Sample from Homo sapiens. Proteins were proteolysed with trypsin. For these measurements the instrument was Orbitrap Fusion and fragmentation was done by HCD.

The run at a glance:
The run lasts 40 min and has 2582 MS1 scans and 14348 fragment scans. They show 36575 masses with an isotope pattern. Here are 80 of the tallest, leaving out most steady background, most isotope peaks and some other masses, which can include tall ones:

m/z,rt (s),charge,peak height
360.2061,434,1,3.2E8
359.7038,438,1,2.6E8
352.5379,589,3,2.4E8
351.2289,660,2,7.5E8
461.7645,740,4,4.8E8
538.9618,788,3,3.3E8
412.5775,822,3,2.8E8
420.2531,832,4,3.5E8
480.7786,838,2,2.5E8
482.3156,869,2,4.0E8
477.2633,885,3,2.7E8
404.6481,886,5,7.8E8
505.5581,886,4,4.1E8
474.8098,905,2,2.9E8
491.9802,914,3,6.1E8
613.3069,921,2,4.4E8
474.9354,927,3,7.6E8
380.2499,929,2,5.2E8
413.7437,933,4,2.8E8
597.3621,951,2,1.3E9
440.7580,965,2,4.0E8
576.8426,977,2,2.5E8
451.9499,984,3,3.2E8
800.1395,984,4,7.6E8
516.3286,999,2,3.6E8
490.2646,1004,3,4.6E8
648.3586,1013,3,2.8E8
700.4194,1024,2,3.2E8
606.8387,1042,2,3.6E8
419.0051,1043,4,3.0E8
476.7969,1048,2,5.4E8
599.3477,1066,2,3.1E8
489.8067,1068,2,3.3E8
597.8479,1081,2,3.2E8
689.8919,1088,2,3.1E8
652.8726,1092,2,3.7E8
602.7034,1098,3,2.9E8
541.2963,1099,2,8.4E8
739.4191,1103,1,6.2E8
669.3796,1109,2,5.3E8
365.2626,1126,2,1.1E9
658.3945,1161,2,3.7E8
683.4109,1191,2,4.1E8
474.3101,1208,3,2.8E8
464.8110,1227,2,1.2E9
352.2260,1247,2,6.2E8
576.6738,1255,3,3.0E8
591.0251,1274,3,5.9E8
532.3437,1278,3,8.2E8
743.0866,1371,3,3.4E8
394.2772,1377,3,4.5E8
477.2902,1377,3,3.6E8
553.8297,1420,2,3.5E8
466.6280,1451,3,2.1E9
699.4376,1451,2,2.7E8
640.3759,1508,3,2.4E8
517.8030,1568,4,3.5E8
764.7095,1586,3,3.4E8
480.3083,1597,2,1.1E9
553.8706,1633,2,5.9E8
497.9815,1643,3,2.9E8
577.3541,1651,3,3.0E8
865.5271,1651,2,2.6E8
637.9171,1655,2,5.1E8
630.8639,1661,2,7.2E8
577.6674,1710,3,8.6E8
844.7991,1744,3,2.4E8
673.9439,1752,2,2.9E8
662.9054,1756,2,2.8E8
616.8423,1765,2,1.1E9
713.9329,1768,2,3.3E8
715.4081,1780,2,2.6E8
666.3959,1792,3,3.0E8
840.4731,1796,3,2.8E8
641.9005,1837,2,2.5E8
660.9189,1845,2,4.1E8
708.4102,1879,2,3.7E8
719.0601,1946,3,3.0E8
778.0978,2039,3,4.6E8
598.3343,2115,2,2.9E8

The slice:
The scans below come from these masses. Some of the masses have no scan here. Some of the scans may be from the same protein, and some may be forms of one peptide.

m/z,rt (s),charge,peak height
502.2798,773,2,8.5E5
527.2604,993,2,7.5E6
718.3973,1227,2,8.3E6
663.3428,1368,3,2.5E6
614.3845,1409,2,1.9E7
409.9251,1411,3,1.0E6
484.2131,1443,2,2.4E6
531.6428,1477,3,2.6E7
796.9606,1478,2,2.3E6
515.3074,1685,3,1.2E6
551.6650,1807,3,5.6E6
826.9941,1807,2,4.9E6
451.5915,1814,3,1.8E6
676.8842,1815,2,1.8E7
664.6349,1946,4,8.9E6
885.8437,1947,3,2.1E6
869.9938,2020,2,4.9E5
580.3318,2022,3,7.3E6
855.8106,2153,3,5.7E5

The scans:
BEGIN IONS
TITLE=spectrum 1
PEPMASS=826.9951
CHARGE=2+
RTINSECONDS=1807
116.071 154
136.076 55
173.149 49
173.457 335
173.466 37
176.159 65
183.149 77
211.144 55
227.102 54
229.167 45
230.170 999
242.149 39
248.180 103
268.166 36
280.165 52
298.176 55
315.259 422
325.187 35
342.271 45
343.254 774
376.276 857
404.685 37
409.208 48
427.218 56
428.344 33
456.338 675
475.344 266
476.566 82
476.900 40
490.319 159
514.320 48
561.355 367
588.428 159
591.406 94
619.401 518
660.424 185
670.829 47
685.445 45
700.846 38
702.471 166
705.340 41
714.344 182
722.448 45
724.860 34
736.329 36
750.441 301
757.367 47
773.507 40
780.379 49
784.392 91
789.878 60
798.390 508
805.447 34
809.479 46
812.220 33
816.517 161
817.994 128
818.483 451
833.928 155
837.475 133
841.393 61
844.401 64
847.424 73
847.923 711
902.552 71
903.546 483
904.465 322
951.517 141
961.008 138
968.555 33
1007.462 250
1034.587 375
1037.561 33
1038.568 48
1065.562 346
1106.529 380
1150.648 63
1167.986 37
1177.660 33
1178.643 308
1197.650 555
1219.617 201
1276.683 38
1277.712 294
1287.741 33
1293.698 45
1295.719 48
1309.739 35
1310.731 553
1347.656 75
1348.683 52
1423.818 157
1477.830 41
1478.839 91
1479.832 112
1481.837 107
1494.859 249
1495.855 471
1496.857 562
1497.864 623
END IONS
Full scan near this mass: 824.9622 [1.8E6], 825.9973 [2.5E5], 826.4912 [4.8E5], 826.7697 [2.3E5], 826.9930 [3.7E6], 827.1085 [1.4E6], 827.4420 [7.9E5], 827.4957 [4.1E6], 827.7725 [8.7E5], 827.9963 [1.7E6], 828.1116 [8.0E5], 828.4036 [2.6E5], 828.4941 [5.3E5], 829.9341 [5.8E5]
Peptide call: (+229.16)-ILYMSNNLVK(+229.16)
Est. probability: 0.99
Alternatives: nothing close
Protein: Dynein axonemal light chain 1 (DNAL1, Q4LDG9)
Ions assigned:
ion	m/z
tag ion	230.170
y1	376.276
b1	343.254
b2	456.338
y8	1197.650
y9	1310.731
b3	619.401
y6	903.546
parent-NH3²⁺	818.483
a1	315.259
y7	1034.587
b7	1065.562
b8	1178.643
b4	750.441
b9	1277.712
y2	475.344
y4	702.471
y5	816.517
y3	588.428
b6	951.517
b5	837.475
parent-H2O²⁺	817.994
a3	591.406
a8	1150.648
immonium Y	136.076
a5	809.479
a4	722.448
y9-NH3	1293.698
y4-NH3	685.445
a2	428.344
a7	1037.561

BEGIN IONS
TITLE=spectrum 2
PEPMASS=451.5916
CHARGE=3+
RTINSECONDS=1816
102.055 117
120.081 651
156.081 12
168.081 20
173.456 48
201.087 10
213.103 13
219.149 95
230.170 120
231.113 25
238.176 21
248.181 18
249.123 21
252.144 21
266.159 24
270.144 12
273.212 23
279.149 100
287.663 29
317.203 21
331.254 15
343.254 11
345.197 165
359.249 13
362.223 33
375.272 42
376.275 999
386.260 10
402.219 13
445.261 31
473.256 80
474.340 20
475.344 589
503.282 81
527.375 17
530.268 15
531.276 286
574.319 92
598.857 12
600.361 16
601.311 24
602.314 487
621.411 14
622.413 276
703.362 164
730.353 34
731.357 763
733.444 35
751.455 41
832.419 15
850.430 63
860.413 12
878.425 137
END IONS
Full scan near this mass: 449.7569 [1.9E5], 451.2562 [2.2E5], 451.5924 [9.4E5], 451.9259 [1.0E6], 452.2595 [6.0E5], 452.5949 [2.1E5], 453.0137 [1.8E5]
Peptide call: (+229.16)-DWAEFVK(+229.16)
Est. probability: 0.99
Alternatives: nothing close
Protein: Dynein axonemal light chain 1 (DNAL1, Q4LDG9)
Ions assigned:
ion	m/z
y1	376.275
b4	731.357
immonium F	120.081
y2	475.344
b3	602.314
b2	531.276
y3	622.413
b1	345.197
a4	703.362
b5	878.425
tag ion	230.170
immonium E	102.055
a3	574.319
a2	503.282
a5	850.430
y4	751.455
y4-H2O	733.444
y2²⁺	238.176
a1	317.203
y1-NH3	359.249
b5-H2O	860.413
internal-AE	201.087

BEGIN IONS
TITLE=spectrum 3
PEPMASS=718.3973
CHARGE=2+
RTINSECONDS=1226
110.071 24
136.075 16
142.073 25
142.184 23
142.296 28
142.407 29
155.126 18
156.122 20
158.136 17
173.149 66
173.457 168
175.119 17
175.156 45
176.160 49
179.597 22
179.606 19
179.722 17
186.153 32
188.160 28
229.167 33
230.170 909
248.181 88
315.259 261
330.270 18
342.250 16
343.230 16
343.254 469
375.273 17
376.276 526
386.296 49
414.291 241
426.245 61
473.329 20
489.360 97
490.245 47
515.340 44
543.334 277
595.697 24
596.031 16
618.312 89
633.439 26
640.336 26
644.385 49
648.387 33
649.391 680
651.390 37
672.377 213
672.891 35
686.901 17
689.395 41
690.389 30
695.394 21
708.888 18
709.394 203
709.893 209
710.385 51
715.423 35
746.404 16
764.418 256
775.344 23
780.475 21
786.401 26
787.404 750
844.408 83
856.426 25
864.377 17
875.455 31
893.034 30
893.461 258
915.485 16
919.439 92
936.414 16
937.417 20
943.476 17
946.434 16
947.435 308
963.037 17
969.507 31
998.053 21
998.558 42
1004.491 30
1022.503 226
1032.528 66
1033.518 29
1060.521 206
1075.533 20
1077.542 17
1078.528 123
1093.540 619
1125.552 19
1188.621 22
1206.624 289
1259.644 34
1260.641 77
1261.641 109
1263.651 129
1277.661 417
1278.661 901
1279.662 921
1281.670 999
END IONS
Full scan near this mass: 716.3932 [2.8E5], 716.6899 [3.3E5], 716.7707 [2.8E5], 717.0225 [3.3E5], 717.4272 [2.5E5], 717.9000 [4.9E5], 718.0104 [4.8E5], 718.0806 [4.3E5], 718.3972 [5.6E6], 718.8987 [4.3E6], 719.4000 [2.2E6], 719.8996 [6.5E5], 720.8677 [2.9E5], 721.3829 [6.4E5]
Peptide call: (+229.16)-LAEEDC(+57.02)IK(+229.16)
Est. probability: 0.99
Alternatives: nothing close
Protein: Adenylate kinase 8 (AK8, Q96MA6)
Ions assigned:
ion	m/z
tag ion	230.170
b5	787.404
y3	649.391
y7	1093.540
y1	376.276
b1	343.254
b6	947.435
b3	543.334
a1	315.259
y5	893.461
y4	764.418
b2	414.291
y6	1022.503
b4	672.377
parent-H2O²⁺+i	709.893
b7	1060.521
parent-H2O²⁺	709.394
y2	489.360
a6	919.439
a7	1032.528
a4	644.385
a2	386.296
a3	515.340
y5-H2O	875.455
y6-H2O	1004.491
y7-H2O	1075.533
y4-H2O	746.404

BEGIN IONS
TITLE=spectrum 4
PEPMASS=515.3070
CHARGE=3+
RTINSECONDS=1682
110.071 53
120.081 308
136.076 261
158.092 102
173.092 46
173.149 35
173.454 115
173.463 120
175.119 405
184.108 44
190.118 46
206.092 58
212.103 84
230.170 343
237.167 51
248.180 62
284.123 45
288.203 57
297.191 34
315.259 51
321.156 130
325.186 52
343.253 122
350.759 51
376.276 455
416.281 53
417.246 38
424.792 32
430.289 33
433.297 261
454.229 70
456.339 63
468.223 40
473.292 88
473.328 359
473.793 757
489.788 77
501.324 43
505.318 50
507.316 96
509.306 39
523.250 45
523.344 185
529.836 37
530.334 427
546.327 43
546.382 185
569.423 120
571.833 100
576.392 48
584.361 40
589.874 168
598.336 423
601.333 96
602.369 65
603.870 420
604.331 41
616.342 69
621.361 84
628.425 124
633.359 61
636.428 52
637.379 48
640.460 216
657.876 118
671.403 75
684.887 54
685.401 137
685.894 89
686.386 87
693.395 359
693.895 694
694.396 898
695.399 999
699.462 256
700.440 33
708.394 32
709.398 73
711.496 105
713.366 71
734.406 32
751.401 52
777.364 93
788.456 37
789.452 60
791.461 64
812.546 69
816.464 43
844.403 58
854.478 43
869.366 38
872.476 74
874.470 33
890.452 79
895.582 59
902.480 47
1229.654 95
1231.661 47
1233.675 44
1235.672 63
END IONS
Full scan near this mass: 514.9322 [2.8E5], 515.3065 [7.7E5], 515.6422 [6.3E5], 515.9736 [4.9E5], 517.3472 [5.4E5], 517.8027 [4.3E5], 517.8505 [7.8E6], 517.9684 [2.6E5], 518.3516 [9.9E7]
Peptide call: (+229.16)-LK(+229.16)MDLFYR
Est. probability: 0.99
Alternatives: nothing close
Protein: Adenylate kinase 8 (AK8, Q96MA6)
Ions assigned:
ion	m/z
b4²⁺	473.793
b5²⁺	530.334
y4	598.336
b6²⁺	603.870
y1	175.119
tag ion	230.170
immonium F	120.081
immonium Y	136.076
b7²⁺	685.401
y2-NH3	321.156
b1	343.253
y1-NH3	158.092
y7²⁺	601.333
y5	713.366
y6	844.403
b3²⁺	416.281
b2²⁺	350.759
a1	315.259
internal-K(+229.16)MD	604.331
y3-NH3	468.223
parent-H2O³⁺	509.306

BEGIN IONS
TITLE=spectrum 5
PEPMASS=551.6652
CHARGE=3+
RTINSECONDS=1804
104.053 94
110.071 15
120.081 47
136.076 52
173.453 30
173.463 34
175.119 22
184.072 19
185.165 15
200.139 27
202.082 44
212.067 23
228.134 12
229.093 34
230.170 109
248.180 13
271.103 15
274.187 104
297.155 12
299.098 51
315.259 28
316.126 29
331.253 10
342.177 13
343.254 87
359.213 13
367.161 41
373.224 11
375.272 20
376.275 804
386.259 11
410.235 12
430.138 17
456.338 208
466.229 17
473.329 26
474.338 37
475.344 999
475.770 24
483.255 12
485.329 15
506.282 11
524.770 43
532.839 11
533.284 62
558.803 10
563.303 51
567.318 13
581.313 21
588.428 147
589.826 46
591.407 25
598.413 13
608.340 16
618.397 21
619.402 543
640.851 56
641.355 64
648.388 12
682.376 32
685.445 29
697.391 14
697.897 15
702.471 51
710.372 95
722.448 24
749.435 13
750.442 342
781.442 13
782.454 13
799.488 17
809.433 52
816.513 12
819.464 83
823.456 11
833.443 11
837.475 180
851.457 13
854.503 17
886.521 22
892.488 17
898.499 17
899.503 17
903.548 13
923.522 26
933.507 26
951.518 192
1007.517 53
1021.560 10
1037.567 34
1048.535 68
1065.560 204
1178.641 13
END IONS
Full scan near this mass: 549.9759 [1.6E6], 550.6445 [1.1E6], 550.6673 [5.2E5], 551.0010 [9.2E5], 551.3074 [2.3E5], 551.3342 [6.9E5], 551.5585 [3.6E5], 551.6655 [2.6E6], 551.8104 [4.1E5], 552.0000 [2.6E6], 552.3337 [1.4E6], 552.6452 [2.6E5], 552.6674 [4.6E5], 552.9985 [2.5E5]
The same neutral mass as scan 1, in a different charge state and at about the same time. Shared peaks include scan 1's b7, b8, y1, y2, y3, y4, y5 and y6.
Peptide call: (+229.16)-ILYMSNNLVK(+229.16)
Est. probability: 0.99
Alternatives: nothing close
Protein: Dynein axonemal light chain 1 (DNAL1, Q4LDG9)
Ions assigned:
ion	m/z
y2	475.344
y1	376.275
b3	619.402
b4	750.442
b2	456.338
b7	1065.560
b6	951.518
b5	837.475
y3	588.428
tag ion	230.170
immonium M	104.053
b1	343.254
b5-H2O	819.464
b7-NH3	1048.535
immonium Y	136.076
y4	702.471
internal-SN	202.082
a7	1037.567
internal-NN	229.093
internal-SNN	316.126
y4-NH3	685.445
a1	315.259
internal-NL-CO	200.139
b6-H2O	933.507
a6	923.522
a3	591.407
a4	722.448
y6-NH3	886.521
internal-SN-H2O	184.072
y5-NH3	799.488
b8	1178.641
internal-NNL	342.177
y6	903.548
y5	816.513
internal-NL	228.134

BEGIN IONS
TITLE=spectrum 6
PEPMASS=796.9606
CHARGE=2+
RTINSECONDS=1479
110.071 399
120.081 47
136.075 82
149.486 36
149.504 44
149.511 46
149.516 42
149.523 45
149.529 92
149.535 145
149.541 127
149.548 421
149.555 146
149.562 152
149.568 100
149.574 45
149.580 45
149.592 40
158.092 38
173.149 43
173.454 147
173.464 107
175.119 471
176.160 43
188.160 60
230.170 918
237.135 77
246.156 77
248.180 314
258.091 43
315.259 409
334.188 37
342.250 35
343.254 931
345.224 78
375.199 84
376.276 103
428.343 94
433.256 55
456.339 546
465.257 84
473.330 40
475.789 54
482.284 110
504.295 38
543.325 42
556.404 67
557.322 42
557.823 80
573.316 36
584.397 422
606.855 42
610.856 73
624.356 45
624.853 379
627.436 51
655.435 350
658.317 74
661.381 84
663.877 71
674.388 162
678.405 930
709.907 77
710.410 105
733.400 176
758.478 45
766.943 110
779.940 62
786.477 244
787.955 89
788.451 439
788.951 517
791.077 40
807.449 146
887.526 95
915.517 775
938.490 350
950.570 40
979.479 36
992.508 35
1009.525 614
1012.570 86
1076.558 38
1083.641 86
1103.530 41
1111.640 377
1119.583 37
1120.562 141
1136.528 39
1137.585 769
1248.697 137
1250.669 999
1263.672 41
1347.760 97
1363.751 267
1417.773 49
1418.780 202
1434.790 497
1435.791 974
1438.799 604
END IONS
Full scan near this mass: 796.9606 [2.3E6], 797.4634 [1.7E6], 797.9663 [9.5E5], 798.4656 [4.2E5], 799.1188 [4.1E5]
Peptide call: (+229.16)-LLQAMEPVHVAR
Est. probability: 0.99
Alternatives: nothing close
Protein: 26S proteasome non-ATPase regulatory subunit 5 (PSMD5, Q16401)
Ions assigned:
ion	m/z
y11	1250.669
b1	343.254
y6	678.405
tag ion	230.170
b6	915.517
y10	1137.585
y9	1009.525
b2	456.339
parent-NH3²⁺+i	788.951
y1	175.119
parent-NH3²⁺	788.451
b3	584.397
a1	315.259
immonium H	110.071
b9²⁺	624.853
b8	1111.640
b4	655.435
y8	938.490
b5	786.477
b10²⁺	674.388
y7	807.449
y10-NH3	1120.562
b9	1248.697
y4	482.284
b11²⁺+i	710.410
b10	1347.760
a6	887.526
a2	428.343
parent-H2O²⁺	787.955
a8	1083.641
b7	1012.570
y6-NH3	661.381
y4-NH3	465.257
y3	345.224
b11²⁺	709.907
y2	246.156
internal-VH	237.135
a3	556.404
internal-PVHV	433.256
a4	627.436
a5	758.478
y1-NH3	158.092
internal-PVHVA	504.295
y10-H2O	1119.583
internal-PVH	334.188
y9-NH3	992.508

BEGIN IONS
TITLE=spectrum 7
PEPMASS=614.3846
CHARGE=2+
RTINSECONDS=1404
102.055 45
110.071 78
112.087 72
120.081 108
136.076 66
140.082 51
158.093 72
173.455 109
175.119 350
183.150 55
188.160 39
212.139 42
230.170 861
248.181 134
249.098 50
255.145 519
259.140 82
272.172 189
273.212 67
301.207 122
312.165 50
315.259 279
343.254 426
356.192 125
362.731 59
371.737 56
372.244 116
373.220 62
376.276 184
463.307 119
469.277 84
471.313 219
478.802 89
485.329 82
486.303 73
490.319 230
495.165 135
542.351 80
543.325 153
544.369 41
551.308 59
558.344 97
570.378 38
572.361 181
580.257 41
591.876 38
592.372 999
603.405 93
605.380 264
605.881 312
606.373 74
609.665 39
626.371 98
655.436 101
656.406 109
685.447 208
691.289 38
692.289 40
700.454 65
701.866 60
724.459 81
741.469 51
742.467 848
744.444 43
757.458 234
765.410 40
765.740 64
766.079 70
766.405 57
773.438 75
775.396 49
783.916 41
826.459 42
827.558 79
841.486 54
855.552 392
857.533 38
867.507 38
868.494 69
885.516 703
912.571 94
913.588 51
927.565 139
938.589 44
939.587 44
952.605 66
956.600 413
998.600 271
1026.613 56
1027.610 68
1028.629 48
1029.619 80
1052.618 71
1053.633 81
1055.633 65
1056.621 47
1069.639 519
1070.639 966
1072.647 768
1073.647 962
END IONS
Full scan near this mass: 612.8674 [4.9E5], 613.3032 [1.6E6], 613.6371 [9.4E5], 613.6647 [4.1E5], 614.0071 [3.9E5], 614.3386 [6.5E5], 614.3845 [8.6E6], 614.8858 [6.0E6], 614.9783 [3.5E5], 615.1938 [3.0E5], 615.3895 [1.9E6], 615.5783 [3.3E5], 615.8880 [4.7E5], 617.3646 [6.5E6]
Peptide call: (+229.16)-IQTLGITPR
Est. probability: 0.99
Alternatives: nothing close
Protein: Adenylate kinase 8 (AK8, Q96MA6)
Ions assigned:
ion	m/z
tag ion	230.170
b5	742.467
y8	885.516
y2-NH3	255.145
b1	343.254
b7	956.600
b6	855.552
y1	175.119
parent-H2O²⁺+i	605.881
a1	315.259
parent-H2O²⁺	605.380
y7	757.458
b2	471.313
b4	685.447
y2	272.172
b3	572.361
y5	543.325
y3-NH3	356.192
y6	656.406
y4-NH3	469.277
b5-H2O	724.459
a6	827.558
y4	486.303
immonium R-NH3	112.087
y1-NH3	158.093
y8-NH3	868.494
y3	373.220
b7-H2O+i	939.587
b7-H2O	938.589
a3	544.369
y8-H2O	867.507

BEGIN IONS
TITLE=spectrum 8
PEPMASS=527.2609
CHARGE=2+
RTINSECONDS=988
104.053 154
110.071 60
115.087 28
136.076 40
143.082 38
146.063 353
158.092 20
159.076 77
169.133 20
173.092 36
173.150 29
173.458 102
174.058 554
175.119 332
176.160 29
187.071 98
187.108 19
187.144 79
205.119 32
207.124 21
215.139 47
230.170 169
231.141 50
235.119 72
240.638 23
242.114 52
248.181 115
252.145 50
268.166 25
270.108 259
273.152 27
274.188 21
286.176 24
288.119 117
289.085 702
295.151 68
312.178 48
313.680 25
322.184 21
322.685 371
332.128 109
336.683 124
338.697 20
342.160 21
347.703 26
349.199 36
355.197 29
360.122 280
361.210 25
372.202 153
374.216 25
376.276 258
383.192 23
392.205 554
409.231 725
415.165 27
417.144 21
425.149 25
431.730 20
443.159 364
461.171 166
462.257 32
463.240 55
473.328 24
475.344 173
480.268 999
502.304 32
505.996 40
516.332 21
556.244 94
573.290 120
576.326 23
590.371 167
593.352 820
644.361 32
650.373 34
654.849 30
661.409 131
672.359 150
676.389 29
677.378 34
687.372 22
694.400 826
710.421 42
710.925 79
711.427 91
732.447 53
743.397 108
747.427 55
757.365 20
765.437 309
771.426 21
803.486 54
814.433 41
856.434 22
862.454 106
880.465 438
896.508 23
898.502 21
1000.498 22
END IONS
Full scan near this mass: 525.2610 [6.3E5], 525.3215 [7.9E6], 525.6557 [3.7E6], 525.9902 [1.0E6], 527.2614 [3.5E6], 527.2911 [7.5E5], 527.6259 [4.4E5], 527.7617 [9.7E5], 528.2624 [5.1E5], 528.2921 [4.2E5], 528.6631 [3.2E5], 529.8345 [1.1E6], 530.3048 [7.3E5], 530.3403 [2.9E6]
Peptide call: (+42.01)-MDATIAPHR
Est. probability: 0.99
Alternatives: nothing close
Protein: Adenylate kinase 8 (AK8, Q96MA6)
Ions assigned:
ion	m/z
y4	480.268
y6	694.400
y5	593.352
y3	409.231
b2	289.085
b1	174.058
y3-NH3	392.205
y8	880.465
b4-H2O	443.159
a1	146.063
y1	175.119
y7	765.437
b3	360.122
internal-DAT-H2O	270.108
b4	461.171
immonium M	104.053
internal-DAT	288.119
a3	332.128
y8-H2O	862.454
internal-DA	187.071
b5-H2O	556.244
internal-TI-CO	187.144
internal-DA-CO	159.076
internal-PH	235.119
y2-NH3	295.151
immonium H	110.071
y7-H2O	747.427
y4-NH3	463.240
y2	312.178
internal-TI	215.139
internal-AT	173.092
y6-NH3	677.378
y4-H2O	462.257
y6-H2O	676.389
y6²⁺	347.703
y7-H2O²⁺	374.216
internal-ATI-H2O	268.166
internal-ATI	286.176
y4²⁺	240.638
y5-NH3	576.326
internal-PH-CO	207.124
y8-H2O²⁺	431.730
y6-H2O²⁺	338.697
y1-NH3	158.092

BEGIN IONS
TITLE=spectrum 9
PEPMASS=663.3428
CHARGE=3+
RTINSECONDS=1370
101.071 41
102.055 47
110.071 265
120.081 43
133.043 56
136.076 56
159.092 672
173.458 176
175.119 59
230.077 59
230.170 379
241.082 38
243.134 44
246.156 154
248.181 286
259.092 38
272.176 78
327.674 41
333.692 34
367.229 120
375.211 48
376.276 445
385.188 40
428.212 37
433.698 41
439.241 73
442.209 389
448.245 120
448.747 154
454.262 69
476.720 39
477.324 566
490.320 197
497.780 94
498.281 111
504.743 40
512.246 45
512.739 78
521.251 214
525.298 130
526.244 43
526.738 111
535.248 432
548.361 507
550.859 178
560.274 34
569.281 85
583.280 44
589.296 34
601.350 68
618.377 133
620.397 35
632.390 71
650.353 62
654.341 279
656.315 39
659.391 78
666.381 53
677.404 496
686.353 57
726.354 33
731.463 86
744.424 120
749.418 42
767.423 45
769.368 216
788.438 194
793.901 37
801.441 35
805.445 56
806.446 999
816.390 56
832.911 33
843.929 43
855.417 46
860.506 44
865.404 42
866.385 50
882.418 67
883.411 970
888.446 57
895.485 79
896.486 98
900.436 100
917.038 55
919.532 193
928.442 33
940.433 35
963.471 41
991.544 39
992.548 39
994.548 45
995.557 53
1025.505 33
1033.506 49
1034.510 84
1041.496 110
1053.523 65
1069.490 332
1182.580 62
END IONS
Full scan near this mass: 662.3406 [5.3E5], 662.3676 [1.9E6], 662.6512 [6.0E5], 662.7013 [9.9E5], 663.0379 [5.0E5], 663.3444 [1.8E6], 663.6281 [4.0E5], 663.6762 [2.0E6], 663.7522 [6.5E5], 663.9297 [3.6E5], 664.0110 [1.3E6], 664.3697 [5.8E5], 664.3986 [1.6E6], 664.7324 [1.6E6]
Peptide call: (+229.16)-HSAEN(+0.98)NWIEEATK(+229.16)
Est. probability: 0.99
Alternatives: nothing close
Protein: Dynein axonemal light chain 1 (DNAL1, Q4LDG9)
Ions assigned:
ion	m/z
y5	806.446
b6	883.411
immonium W	159.092
y2	477.324
y3	548.361
y4	677.404
y1	376.276
b7²⁺	535.248
b6²⁺	442.209
tag ion	230.170
b7	1069.490
b4	654.341
immonium H	110.071
b5	769.368
y5-H2O	788.438
y6	919.532
b3	525.298
b1	367.229
b7-NH3²⁺	526.738
a7	1041.496
y4-H2O	659.391
b2	454.262
b8	1182.580
internal-N(+0.98)N	230.077
b6-NH3	866.385
immonium E	102.055
a6	855.417
b8-NH3²⁺	583.280
internal-IE	243.134
b7-H2O²⁺	526.244
b6-H2O	865.404
b6-NH3²⁺	433.698
b4²⁺	327.674
b5²⁺	385.188
b9²⁺	656.315
internal-EE	259.092
internal-EE-H2O	241.082

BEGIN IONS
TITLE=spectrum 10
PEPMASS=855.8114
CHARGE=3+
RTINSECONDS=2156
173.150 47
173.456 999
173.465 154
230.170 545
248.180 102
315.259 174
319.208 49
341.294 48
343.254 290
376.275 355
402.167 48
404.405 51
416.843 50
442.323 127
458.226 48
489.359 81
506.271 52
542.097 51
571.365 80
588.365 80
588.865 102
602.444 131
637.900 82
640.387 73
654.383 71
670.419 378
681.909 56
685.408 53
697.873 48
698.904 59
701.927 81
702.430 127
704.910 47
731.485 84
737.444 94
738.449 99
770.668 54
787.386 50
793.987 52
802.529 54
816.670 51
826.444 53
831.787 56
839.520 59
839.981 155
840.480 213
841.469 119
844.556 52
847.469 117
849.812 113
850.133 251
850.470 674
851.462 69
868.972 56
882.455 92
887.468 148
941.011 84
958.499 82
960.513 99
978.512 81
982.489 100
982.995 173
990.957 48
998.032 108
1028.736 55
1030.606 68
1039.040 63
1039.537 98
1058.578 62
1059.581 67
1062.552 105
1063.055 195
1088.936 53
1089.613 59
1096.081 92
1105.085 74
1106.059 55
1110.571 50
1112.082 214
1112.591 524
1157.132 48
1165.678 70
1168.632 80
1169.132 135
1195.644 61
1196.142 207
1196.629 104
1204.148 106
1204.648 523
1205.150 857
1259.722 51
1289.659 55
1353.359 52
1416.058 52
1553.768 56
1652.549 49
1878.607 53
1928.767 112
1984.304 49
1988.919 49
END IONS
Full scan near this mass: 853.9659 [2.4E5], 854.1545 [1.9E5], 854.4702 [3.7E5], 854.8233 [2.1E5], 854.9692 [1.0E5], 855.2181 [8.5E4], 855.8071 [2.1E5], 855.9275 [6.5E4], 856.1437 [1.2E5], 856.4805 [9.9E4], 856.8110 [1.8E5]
Peptide call: (+229.16)-IVENSDAVTEILNNAELLK(+229.16) plus a sodium ion in place of a proton (+21.982 Da), site not determined
Est. probability: 0.90
Alternatives: nothing close
Protein: 26S proteasome non-ATPase regulatory subunit 5 (PSMD5, Q16401)
Ions assigned:
ion	m/z
parent-NH3³⁺+i	850.470
tag ion	230.170
y18²⁺+i	1112.591
y1	376.275
b1	343.254
parent-NH3³⁺	850.133
y18²⁺	1112.082
y13²⁺+i	840.480
y17²⁺+i	1063.055
a1	315.259
y13²⁺	839.981
b6	887.468
y3	602.444
b2	442.323
parent-H2O³⁺	849.812
y16²⁺	998.032
y17²⁺	1062.552
y15²⁺	941.011
y4	731.485
b7	958.499
y2	489.359
b3	571.365
y7	1030.606
y5	802.529
b4	685.408

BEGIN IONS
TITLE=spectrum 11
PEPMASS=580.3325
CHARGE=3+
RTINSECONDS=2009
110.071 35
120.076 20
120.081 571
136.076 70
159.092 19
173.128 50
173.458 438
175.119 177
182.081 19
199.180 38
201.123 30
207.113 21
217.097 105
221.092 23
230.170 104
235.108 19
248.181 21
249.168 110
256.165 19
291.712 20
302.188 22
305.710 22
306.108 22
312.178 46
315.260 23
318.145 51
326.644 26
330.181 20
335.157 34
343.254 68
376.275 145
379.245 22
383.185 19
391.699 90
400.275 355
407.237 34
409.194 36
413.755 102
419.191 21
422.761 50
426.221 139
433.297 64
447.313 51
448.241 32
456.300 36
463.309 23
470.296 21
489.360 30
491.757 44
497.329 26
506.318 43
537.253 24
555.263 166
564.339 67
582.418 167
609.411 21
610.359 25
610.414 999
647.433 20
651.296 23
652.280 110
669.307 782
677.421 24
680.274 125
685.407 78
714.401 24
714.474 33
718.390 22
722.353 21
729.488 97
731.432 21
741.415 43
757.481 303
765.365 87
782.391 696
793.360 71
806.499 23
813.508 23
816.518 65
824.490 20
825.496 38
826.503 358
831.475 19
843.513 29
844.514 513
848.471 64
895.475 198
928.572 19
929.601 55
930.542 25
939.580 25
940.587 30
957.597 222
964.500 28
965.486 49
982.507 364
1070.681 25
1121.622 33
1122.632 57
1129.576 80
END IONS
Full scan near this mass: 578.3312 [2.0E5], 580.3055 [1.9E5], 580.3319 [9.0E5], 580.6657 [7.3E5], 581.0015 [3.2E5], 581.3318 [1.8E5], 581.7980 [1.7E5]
Peptide call: (+229.16)-LGPLFSLLNENHR
Est. probability: 0.99
Alternatives: nothing close
Protein: 26S proteasome non-ATPase regulatory subunit 5 (PSMD5, Q16401)
Ions assigned:
ion	m/z
b4	610.414
y5	669.307
y6	782.391
immonium F	120.081
b6	844.514
y8	982.507
b6-H2O	826.503
b2	400.275
b5	757.481
b7	957.597
y7	895.475
y1	175.119
a4	582.418
y4	555.263
y3	426.221
y5-NH3	652.280
internal-FS-H2O	217.097
tag ion	230.170
a5	729.488
y6²⁺	391.699
y6-NH3	765.365
y9	1129.576
b1	343.254
a6	816.518
a7	929.601
internal-SL-CO	173.128
y8-NH3	965.486
y2	312.178
y8²⁺	491.757
y3-NH3	409.194
immonium H	110.071
y5²⁺	335.157
y7²⁺	448.241
internal-SL	201.123
b7-H2O+i	940.587
y8-H2O	964.500
b3	497.329
y5-NH3²⁺	326.644
b8	1070.681
b7-H2O	939.580
y4-H2O	537.253
y5-H2O	651.296
a1	315.260
internal-FS-CO	207.113
internal-FS	235.108
y6-NH3²⁺	383.185

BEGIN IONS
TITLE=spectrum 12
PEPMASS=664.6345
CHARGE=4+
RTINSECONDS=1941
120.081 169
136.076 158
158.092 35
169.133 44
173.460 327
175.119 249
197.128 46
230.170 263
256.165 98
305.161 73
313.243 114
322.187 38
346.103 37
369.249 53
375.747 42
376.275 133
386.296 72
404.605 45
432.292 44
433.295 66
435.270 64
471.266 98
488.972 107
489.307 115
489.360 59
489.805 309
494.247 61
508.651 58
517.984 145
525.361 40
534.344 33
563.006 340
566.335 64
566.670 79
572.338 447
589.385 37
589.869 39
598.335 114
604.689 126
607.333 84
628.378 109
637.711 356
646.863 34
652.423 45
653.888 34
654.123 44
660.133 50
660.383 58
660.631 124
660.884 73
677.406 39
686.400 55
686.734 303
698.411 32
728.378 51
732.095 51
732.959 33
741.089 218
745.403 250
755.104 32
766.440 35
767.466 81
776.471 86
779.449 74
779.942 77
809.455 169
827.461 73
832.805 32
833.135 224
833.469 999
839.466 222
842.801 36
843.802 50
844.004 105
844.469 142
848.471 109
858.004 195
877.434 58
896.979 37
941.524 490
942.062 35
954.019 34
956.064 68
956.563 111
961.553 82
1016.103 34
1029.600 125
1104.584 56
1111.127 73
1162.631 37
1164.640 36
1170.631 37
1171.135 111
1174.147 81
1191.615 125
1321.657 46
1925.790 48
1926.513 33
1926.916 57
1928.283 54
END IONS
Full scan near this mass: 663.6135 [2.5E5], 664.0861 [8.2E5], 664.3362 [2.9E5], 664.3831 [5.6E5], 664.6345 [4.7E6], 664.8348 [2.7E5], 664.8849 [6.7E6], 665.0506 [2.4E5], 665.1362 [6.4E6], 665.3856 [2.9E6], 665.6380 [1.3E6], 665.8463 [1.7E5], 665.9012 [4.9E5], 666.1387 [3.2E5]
Peptide call: (+229.16)-YK(+229.16)LDK(+229.16)ESYPVFYLFR
Est. probability: 0.99
Alternatives: nothing close
Protein: Endoplasmic reticulum resident protein 29 (ERP29, P30040)
Ions assigned:
ion	m/z
y7	941.524
b8³⁺	572.338
b10³⁺	637.711
b4²⁺	489.805
b11³⁺	686.734
tag ion	230.170
y5	745.403
y1	175.119
y11²⁺	839.466
b12³⁺	741.089
b8²⁺	858.004
immonium F	120.081
immonium Y	136.076
b7³⁺	517.984
y6	844.469
b9³⁺	604.689
b11²⁺	1029.600
y9	1191.615
parent-NH3⁴⁺+i	660.631
b6³⁺+i	489.307
y4	598.335
b10²⁺+i	956.563
b6³⁺	488.972
y7²⁺	471.266
b7²⁺	776.471
b7-H2O²⁺	767.466
y2-NH3	305.161
parent-NH3⁴⁺+2i	660.884
b12²⁺	1111.127
b10²⁺	956.064
y3	435.270
parent-NH3⁴⁺	660.383
y8	1104.584
y5-NH3	728.378
parent-H2O⁴⁺	660.133
internal-PV	197.128
b3²⁺	432.292
internal-PV-CO	169.133
b2²⁺	375.747
y2	322.187
y12²⁺	896.979
y1-NH3	158.092
b6²⁺	732.959
y14³⁺	755.104

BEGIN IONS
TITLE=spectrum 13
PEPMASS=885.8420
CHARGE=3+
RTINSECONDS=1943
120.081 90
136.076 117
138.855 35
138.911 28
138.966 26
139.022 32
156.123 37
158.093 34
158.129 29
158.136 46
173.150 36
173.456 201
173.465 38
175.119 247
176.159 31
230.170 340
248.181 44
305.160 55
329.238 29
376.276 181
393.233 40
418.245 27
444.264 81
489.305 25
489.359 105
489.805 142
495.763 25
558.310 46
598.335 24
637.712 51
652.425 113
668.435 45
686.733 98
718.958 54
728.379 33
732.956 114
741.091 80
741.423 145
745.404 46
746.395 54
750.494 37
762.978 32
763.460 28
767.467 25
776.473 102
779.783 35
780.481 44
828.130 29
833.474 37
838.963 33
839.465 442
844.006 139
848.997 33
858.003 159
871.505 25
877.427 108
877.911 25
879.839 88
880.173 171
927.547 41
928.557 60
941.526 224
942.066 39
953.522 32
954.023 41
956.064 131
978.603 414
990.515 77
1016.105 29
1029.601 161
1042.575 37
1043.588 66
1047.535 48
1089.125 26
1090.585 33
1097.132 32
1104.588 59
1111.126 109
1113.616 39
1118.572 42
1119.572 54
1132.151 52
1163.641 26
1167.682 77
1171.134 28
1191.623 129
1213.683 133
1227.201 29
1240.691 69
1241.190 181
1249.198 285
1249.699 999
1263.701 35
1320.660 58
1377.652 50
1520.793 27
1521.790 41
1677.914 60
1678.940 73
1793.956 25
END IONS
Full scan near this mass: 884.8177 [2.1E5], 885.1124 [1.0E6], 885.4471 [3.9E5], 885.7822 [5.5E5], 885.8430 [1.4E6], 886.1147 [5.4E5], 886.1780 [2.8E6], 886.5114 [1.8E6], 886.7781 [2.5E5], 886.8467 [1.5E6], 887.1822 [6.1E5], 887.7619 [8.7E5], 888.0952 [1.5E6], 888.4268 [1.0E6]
The same neutral mass as scan 12, at another charge and at about the same time. Shared peaks include scan 12's b12²⁺, y1, y4, y5, y7, y8, y9 and y11²⁺.
Peptide call: (+229.16)-YK(+229.16)LDK(+229.16)ESYPVFYLFR
Est. probability: 0.99
Alternatives: nothing close
Protein: Endoplasmic reticulum resident protein 29 (ERP29, P30040)
Ions assigned:
ion	m/z
y11²⁺	839.465
b4	978.603
tag ion	230.170
y1	175.119
y7	941.526
parent-NH3³⁺	880.173
b11²⁺	1029.601
b8²⁺	858.003
b4²⁺	489.805
b10²⁺	956.064
y9	1191.623
immonium Y	136.076
b6²⁺	732.956
b12²⁺	1111.126
b7²⁺	776.473
immonium F	120.081
parent-H2O³⁺	879.839
b13²⁺	1167.682
y11	1677.914
y8	1104.588
y10	1320.660
y2-NH3	305.160
y14²⁺	1132.151
y5	745.404
b5²⁺	668.435
y13²⁺+i	954.023
b1	393.233
b2	750.494
y1-NH3	158.093
y5-NH3	728.379
b8-H2O²⁺	848.997
y13²⁺	953.522
y3-NH3	418.245
b7-H2O²⁺	767.467
y4	598.335

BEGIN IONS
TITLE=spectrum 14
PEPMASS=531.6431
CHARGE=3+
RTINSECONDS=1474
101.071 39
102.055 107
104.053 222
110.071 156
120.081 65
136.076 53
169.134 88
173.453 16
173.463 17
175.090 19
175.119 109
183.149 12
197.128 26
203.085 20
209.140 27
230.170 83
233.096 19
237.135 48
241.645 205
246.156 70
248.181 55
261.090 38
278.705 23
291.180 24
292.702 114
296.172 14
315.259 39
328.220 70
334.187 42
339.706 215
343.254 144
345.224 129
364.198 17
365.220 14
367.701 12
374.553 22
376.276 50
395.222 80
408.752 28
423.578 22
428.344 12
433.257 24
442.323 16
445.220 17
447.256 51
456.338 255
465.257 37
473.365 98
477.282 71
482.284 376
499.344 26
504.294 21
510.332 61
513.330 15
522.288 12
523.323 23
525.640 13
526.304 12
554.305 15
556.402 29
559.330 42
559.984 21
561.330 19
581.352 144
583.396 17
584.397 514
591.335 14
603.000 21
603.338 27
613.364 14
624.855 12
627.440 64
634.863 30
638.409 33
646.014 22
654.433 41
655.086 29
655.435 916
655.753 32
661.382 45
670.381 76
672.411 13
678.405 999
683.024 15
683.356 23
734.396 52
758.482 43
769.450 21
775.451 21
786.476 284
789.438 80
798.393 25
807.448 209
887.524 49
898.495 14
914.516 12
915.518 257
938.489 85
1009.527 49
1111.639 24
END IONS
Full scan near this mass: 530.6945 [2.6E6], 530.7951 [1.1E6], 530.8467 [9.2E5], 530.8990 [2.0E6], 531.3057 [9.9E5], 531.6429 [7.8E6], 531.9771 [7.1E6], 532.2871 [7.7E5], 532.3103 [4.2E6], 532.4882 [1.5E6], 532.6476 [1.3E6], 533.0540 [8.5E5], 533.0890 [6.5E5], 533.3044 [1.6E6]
Same neutral mass as scan 6, in a different charge state and at about the same time. The peaks in common include that scan's y1, y2, y3, y4, y6, y7, y8 and y9.
Peptide call: (+229.16)-LLQAMEPVHVAR
Est. probability: 0.99
Alternatives: nothing close
Protein: 26S proteasome non-ATPase regulatory subunit 5 (PSMD5, Q16401)
Ions assigned:
ion	m/z
y6	678.405
b4	655.435
b3	584.397
y4	482.284
b5	786.476
b6	915.518
b2	456.338
immonium M	104.053
y6²⁺	339.706
y7	807.448
y4²⁺	241.645
immonium H	110.071
b1	343.254
y5	581.352
y3	345.224
y1	175.119
immonium E	102.055
internal-PV-CO	169.134
y8	938.489
tag ion	230.170
y7-H2O	789.438
y7-H2O²⁺	395.222
y2	246.156
a4	627.440
y9	1009.527
a6	887.524
internal-VH	237.135
y6-NH3	661.382
a5	758.482
internal-PVH	334.187
a1	315.259
immonium Q	101.071
internal-ME	261.090
y4-NH3	465.257
b4-NH3	638.409
a3	556.402
internal-VH-CO	209.140
internal-PV	197.128
internal-PVHV	433.257
y5²⁺	291.180
b8	1111.639
b5-NH3	769.450
internal-PVHVA	504.294
internal-AM	203.085
internal-ME-CO	233.096
internal-AM-CO	175.090
b6-NH3	898.495
parent-H2O³⁺	525.640
a2	428.344
b9²⁺	624.855

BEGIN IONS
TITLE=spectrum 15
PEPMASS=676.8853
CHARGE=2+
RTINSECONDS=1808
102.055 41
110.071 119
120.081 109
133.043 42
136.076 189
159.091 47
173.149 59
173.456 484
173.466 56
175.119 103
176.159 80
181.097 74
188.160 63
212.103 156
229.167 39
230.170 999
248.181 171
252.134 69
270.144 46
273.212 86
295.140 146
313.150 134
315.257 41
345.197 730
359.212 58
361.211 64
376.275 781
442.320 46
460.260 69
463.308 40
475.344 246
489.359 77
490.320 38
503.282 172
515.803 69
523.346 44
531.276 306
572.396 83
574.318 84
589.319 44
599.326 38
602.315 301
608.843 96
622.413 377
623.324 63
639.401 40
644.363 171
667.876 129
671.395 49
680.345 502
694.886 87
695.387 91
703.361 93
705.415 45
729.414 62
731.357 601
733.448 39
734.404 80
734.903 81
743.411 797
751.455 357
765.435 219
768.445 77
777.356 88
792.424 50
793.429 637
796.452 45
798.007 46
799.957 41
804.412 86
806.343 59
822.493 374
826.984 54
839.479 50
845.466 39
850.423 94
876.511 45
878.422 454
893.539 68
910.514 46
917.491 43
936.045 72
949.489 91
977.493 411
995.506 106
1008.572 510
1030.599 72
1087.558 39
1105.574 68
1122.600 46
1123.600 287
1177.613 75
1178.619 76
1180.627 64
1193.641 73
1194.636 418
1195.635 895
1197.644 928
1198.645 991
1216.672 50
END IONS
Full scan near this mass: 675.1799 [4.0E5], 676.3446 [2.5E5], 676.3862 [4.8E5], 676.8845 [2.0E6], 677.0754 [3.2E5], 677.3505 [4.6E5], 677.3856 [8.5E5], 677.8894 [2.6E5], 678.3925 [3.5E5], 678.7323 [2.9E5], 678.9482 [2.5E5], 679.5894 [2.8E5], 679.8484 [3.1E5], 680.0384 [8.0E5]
Same neutral mass as scan 2, at another charge and at about the same time. The peaks in common include that scan's b2, b3, b4, b5, y1, y2, y3 and y4.
Peptide call: (+229.16)-DWAEFVK(+229.16)
Est. probability: 0.99
Alternatives: nothing close
Protein: Dynein axonemal light chain 1 (DNAL1, Q4LDG9)
Ions assigned:
ion	m/z
tag ion	230.170
y1	376.275
b1	345.197
b4	731.357
y6	1008.572
b5	878.422
b6	977.493
y3	622.413
y5	822.493
y4	751.455
b2	531.276
b3	602.315
y2	475.344
a2	503.282
parent-H2O²⁺	667.876
immonium F	120.081
a4	703.361
a3	574.318
immonium W	159.091
immonium E	102.055
y4-H2O	733.448

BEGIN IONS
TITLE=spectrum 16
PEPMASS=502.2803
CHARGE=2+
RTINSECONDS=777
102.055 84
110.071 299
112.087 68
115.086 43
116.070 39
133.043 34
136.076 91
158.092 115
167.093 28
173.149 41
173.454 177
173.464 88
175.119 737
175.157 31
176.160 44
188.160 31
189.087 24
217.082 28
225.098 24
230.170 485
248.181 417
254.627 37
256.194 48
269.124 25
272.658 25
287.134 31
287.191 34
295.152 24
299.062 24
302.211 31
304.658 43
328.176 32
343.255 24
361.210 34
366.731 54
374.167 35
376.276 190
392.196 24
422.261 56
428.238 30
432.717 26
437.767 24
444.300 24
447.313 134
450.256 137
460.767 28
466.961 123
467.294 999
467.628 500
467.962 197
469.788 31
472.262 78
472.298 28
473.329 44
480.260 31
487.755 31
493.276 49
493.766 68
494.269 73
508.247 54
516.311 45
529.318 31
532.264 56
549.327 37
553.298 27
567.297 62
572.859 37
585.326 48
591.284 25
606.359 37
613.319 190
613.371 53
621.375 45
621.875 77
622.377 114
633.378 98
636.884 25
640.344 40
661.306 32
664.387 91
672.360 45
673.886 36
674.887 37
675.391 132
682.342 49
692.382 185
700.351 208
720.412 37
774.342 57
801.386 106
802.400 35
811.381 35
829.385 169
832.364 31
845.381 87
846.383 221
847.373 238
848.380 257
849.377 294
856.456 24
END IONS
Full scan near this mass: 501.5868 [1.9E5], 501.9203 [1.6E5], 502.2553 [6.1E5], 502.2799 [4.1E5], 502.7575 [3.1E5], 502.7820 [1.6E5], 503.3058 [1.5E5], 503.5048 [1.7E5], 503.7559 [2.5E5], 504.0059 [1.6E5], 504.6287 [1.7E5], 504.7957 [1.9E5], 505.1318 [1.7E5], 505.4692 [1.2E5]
Peptide call: not identified

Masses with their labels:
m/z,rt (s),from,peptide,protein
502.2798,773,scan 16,no label,-
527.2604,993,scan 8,(+42.01)-MDATIAPHR,AK8
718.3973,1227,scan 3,(+229.16)-LAEEDC(+57.02)IK(+229.16),AK8
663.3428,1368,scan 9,(+229.16)-HSAEN(+0.98)NWIEEATK(+229.16),DNAL1
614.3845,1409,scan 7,(+229.16)-IQTLGITPR,AK8
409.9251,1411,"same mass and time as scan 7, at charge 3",(+229.16)-IQTLGITPR,AK8
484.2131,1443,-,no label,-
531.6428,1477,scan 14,(+229.16)-LLQAMEPVHVAR,PSMD5
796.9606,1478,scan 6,(+229.16)-LLQAMEPVHVAR,PSMD5
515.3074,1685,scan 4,(+229.16)-LK(+229.16)MDLFYR,AK8
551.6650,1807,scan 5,(+229.16)-ILYMSNNLVK(+229.16),DNAL1
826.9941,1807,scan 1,(+229.16)-ILYMSNNLVK(+229.16),DNAL1
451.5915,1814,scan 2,(+229.16)-DWAEFVK(+229.16),DNAL1
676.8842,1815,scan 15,(+229.16)-DWAEFVK(+229.16),DNAL1
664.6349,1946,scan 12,(+229.16)-YK(+229.16)LDK(+229.16)ESYPVFYLFR,ERP29
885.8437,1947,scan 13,(+229.16)-YK(+229.16)LDK(+229.16)ESYPVFYLFR,ERP29
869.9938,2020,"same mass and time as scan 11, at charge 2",(+229.16)-LGPLFSLLNENHR,PSMD5
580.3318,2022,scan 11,(+229.16)-LGPLFSLLNENHR,PSMD5
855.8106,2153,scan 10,(+229.16)-IVENSDAVTEILNNAELLK(+229.16) + a sodium ion in place of a proton (+21.982 Da) (site open),PSMD5

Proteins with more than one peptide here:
- Scans 1, 2, 5, 9 and 15: 3 peptides of Dynein axonemal light chain 1 (DNAL1, Q4LDG9). These scans cover residues 119-135 and 156-168 of its 190 residues.
- Scans 3, 4, 7 and 8: 4 peptides of Adenylate kinase 8 (AK8, Q96MA6). These scans cover residues 1-9, 126-133, 151-159 and 431-438 of its 479 residues.
- Scans 6, 10, 11 and 14: 3 peptides of 26S proteasome non-ATPase regulatory subunit 5 (PSMD5, Q16401). These scans cover residues 46-58, 71-82 and 110-128 of its 504 residues.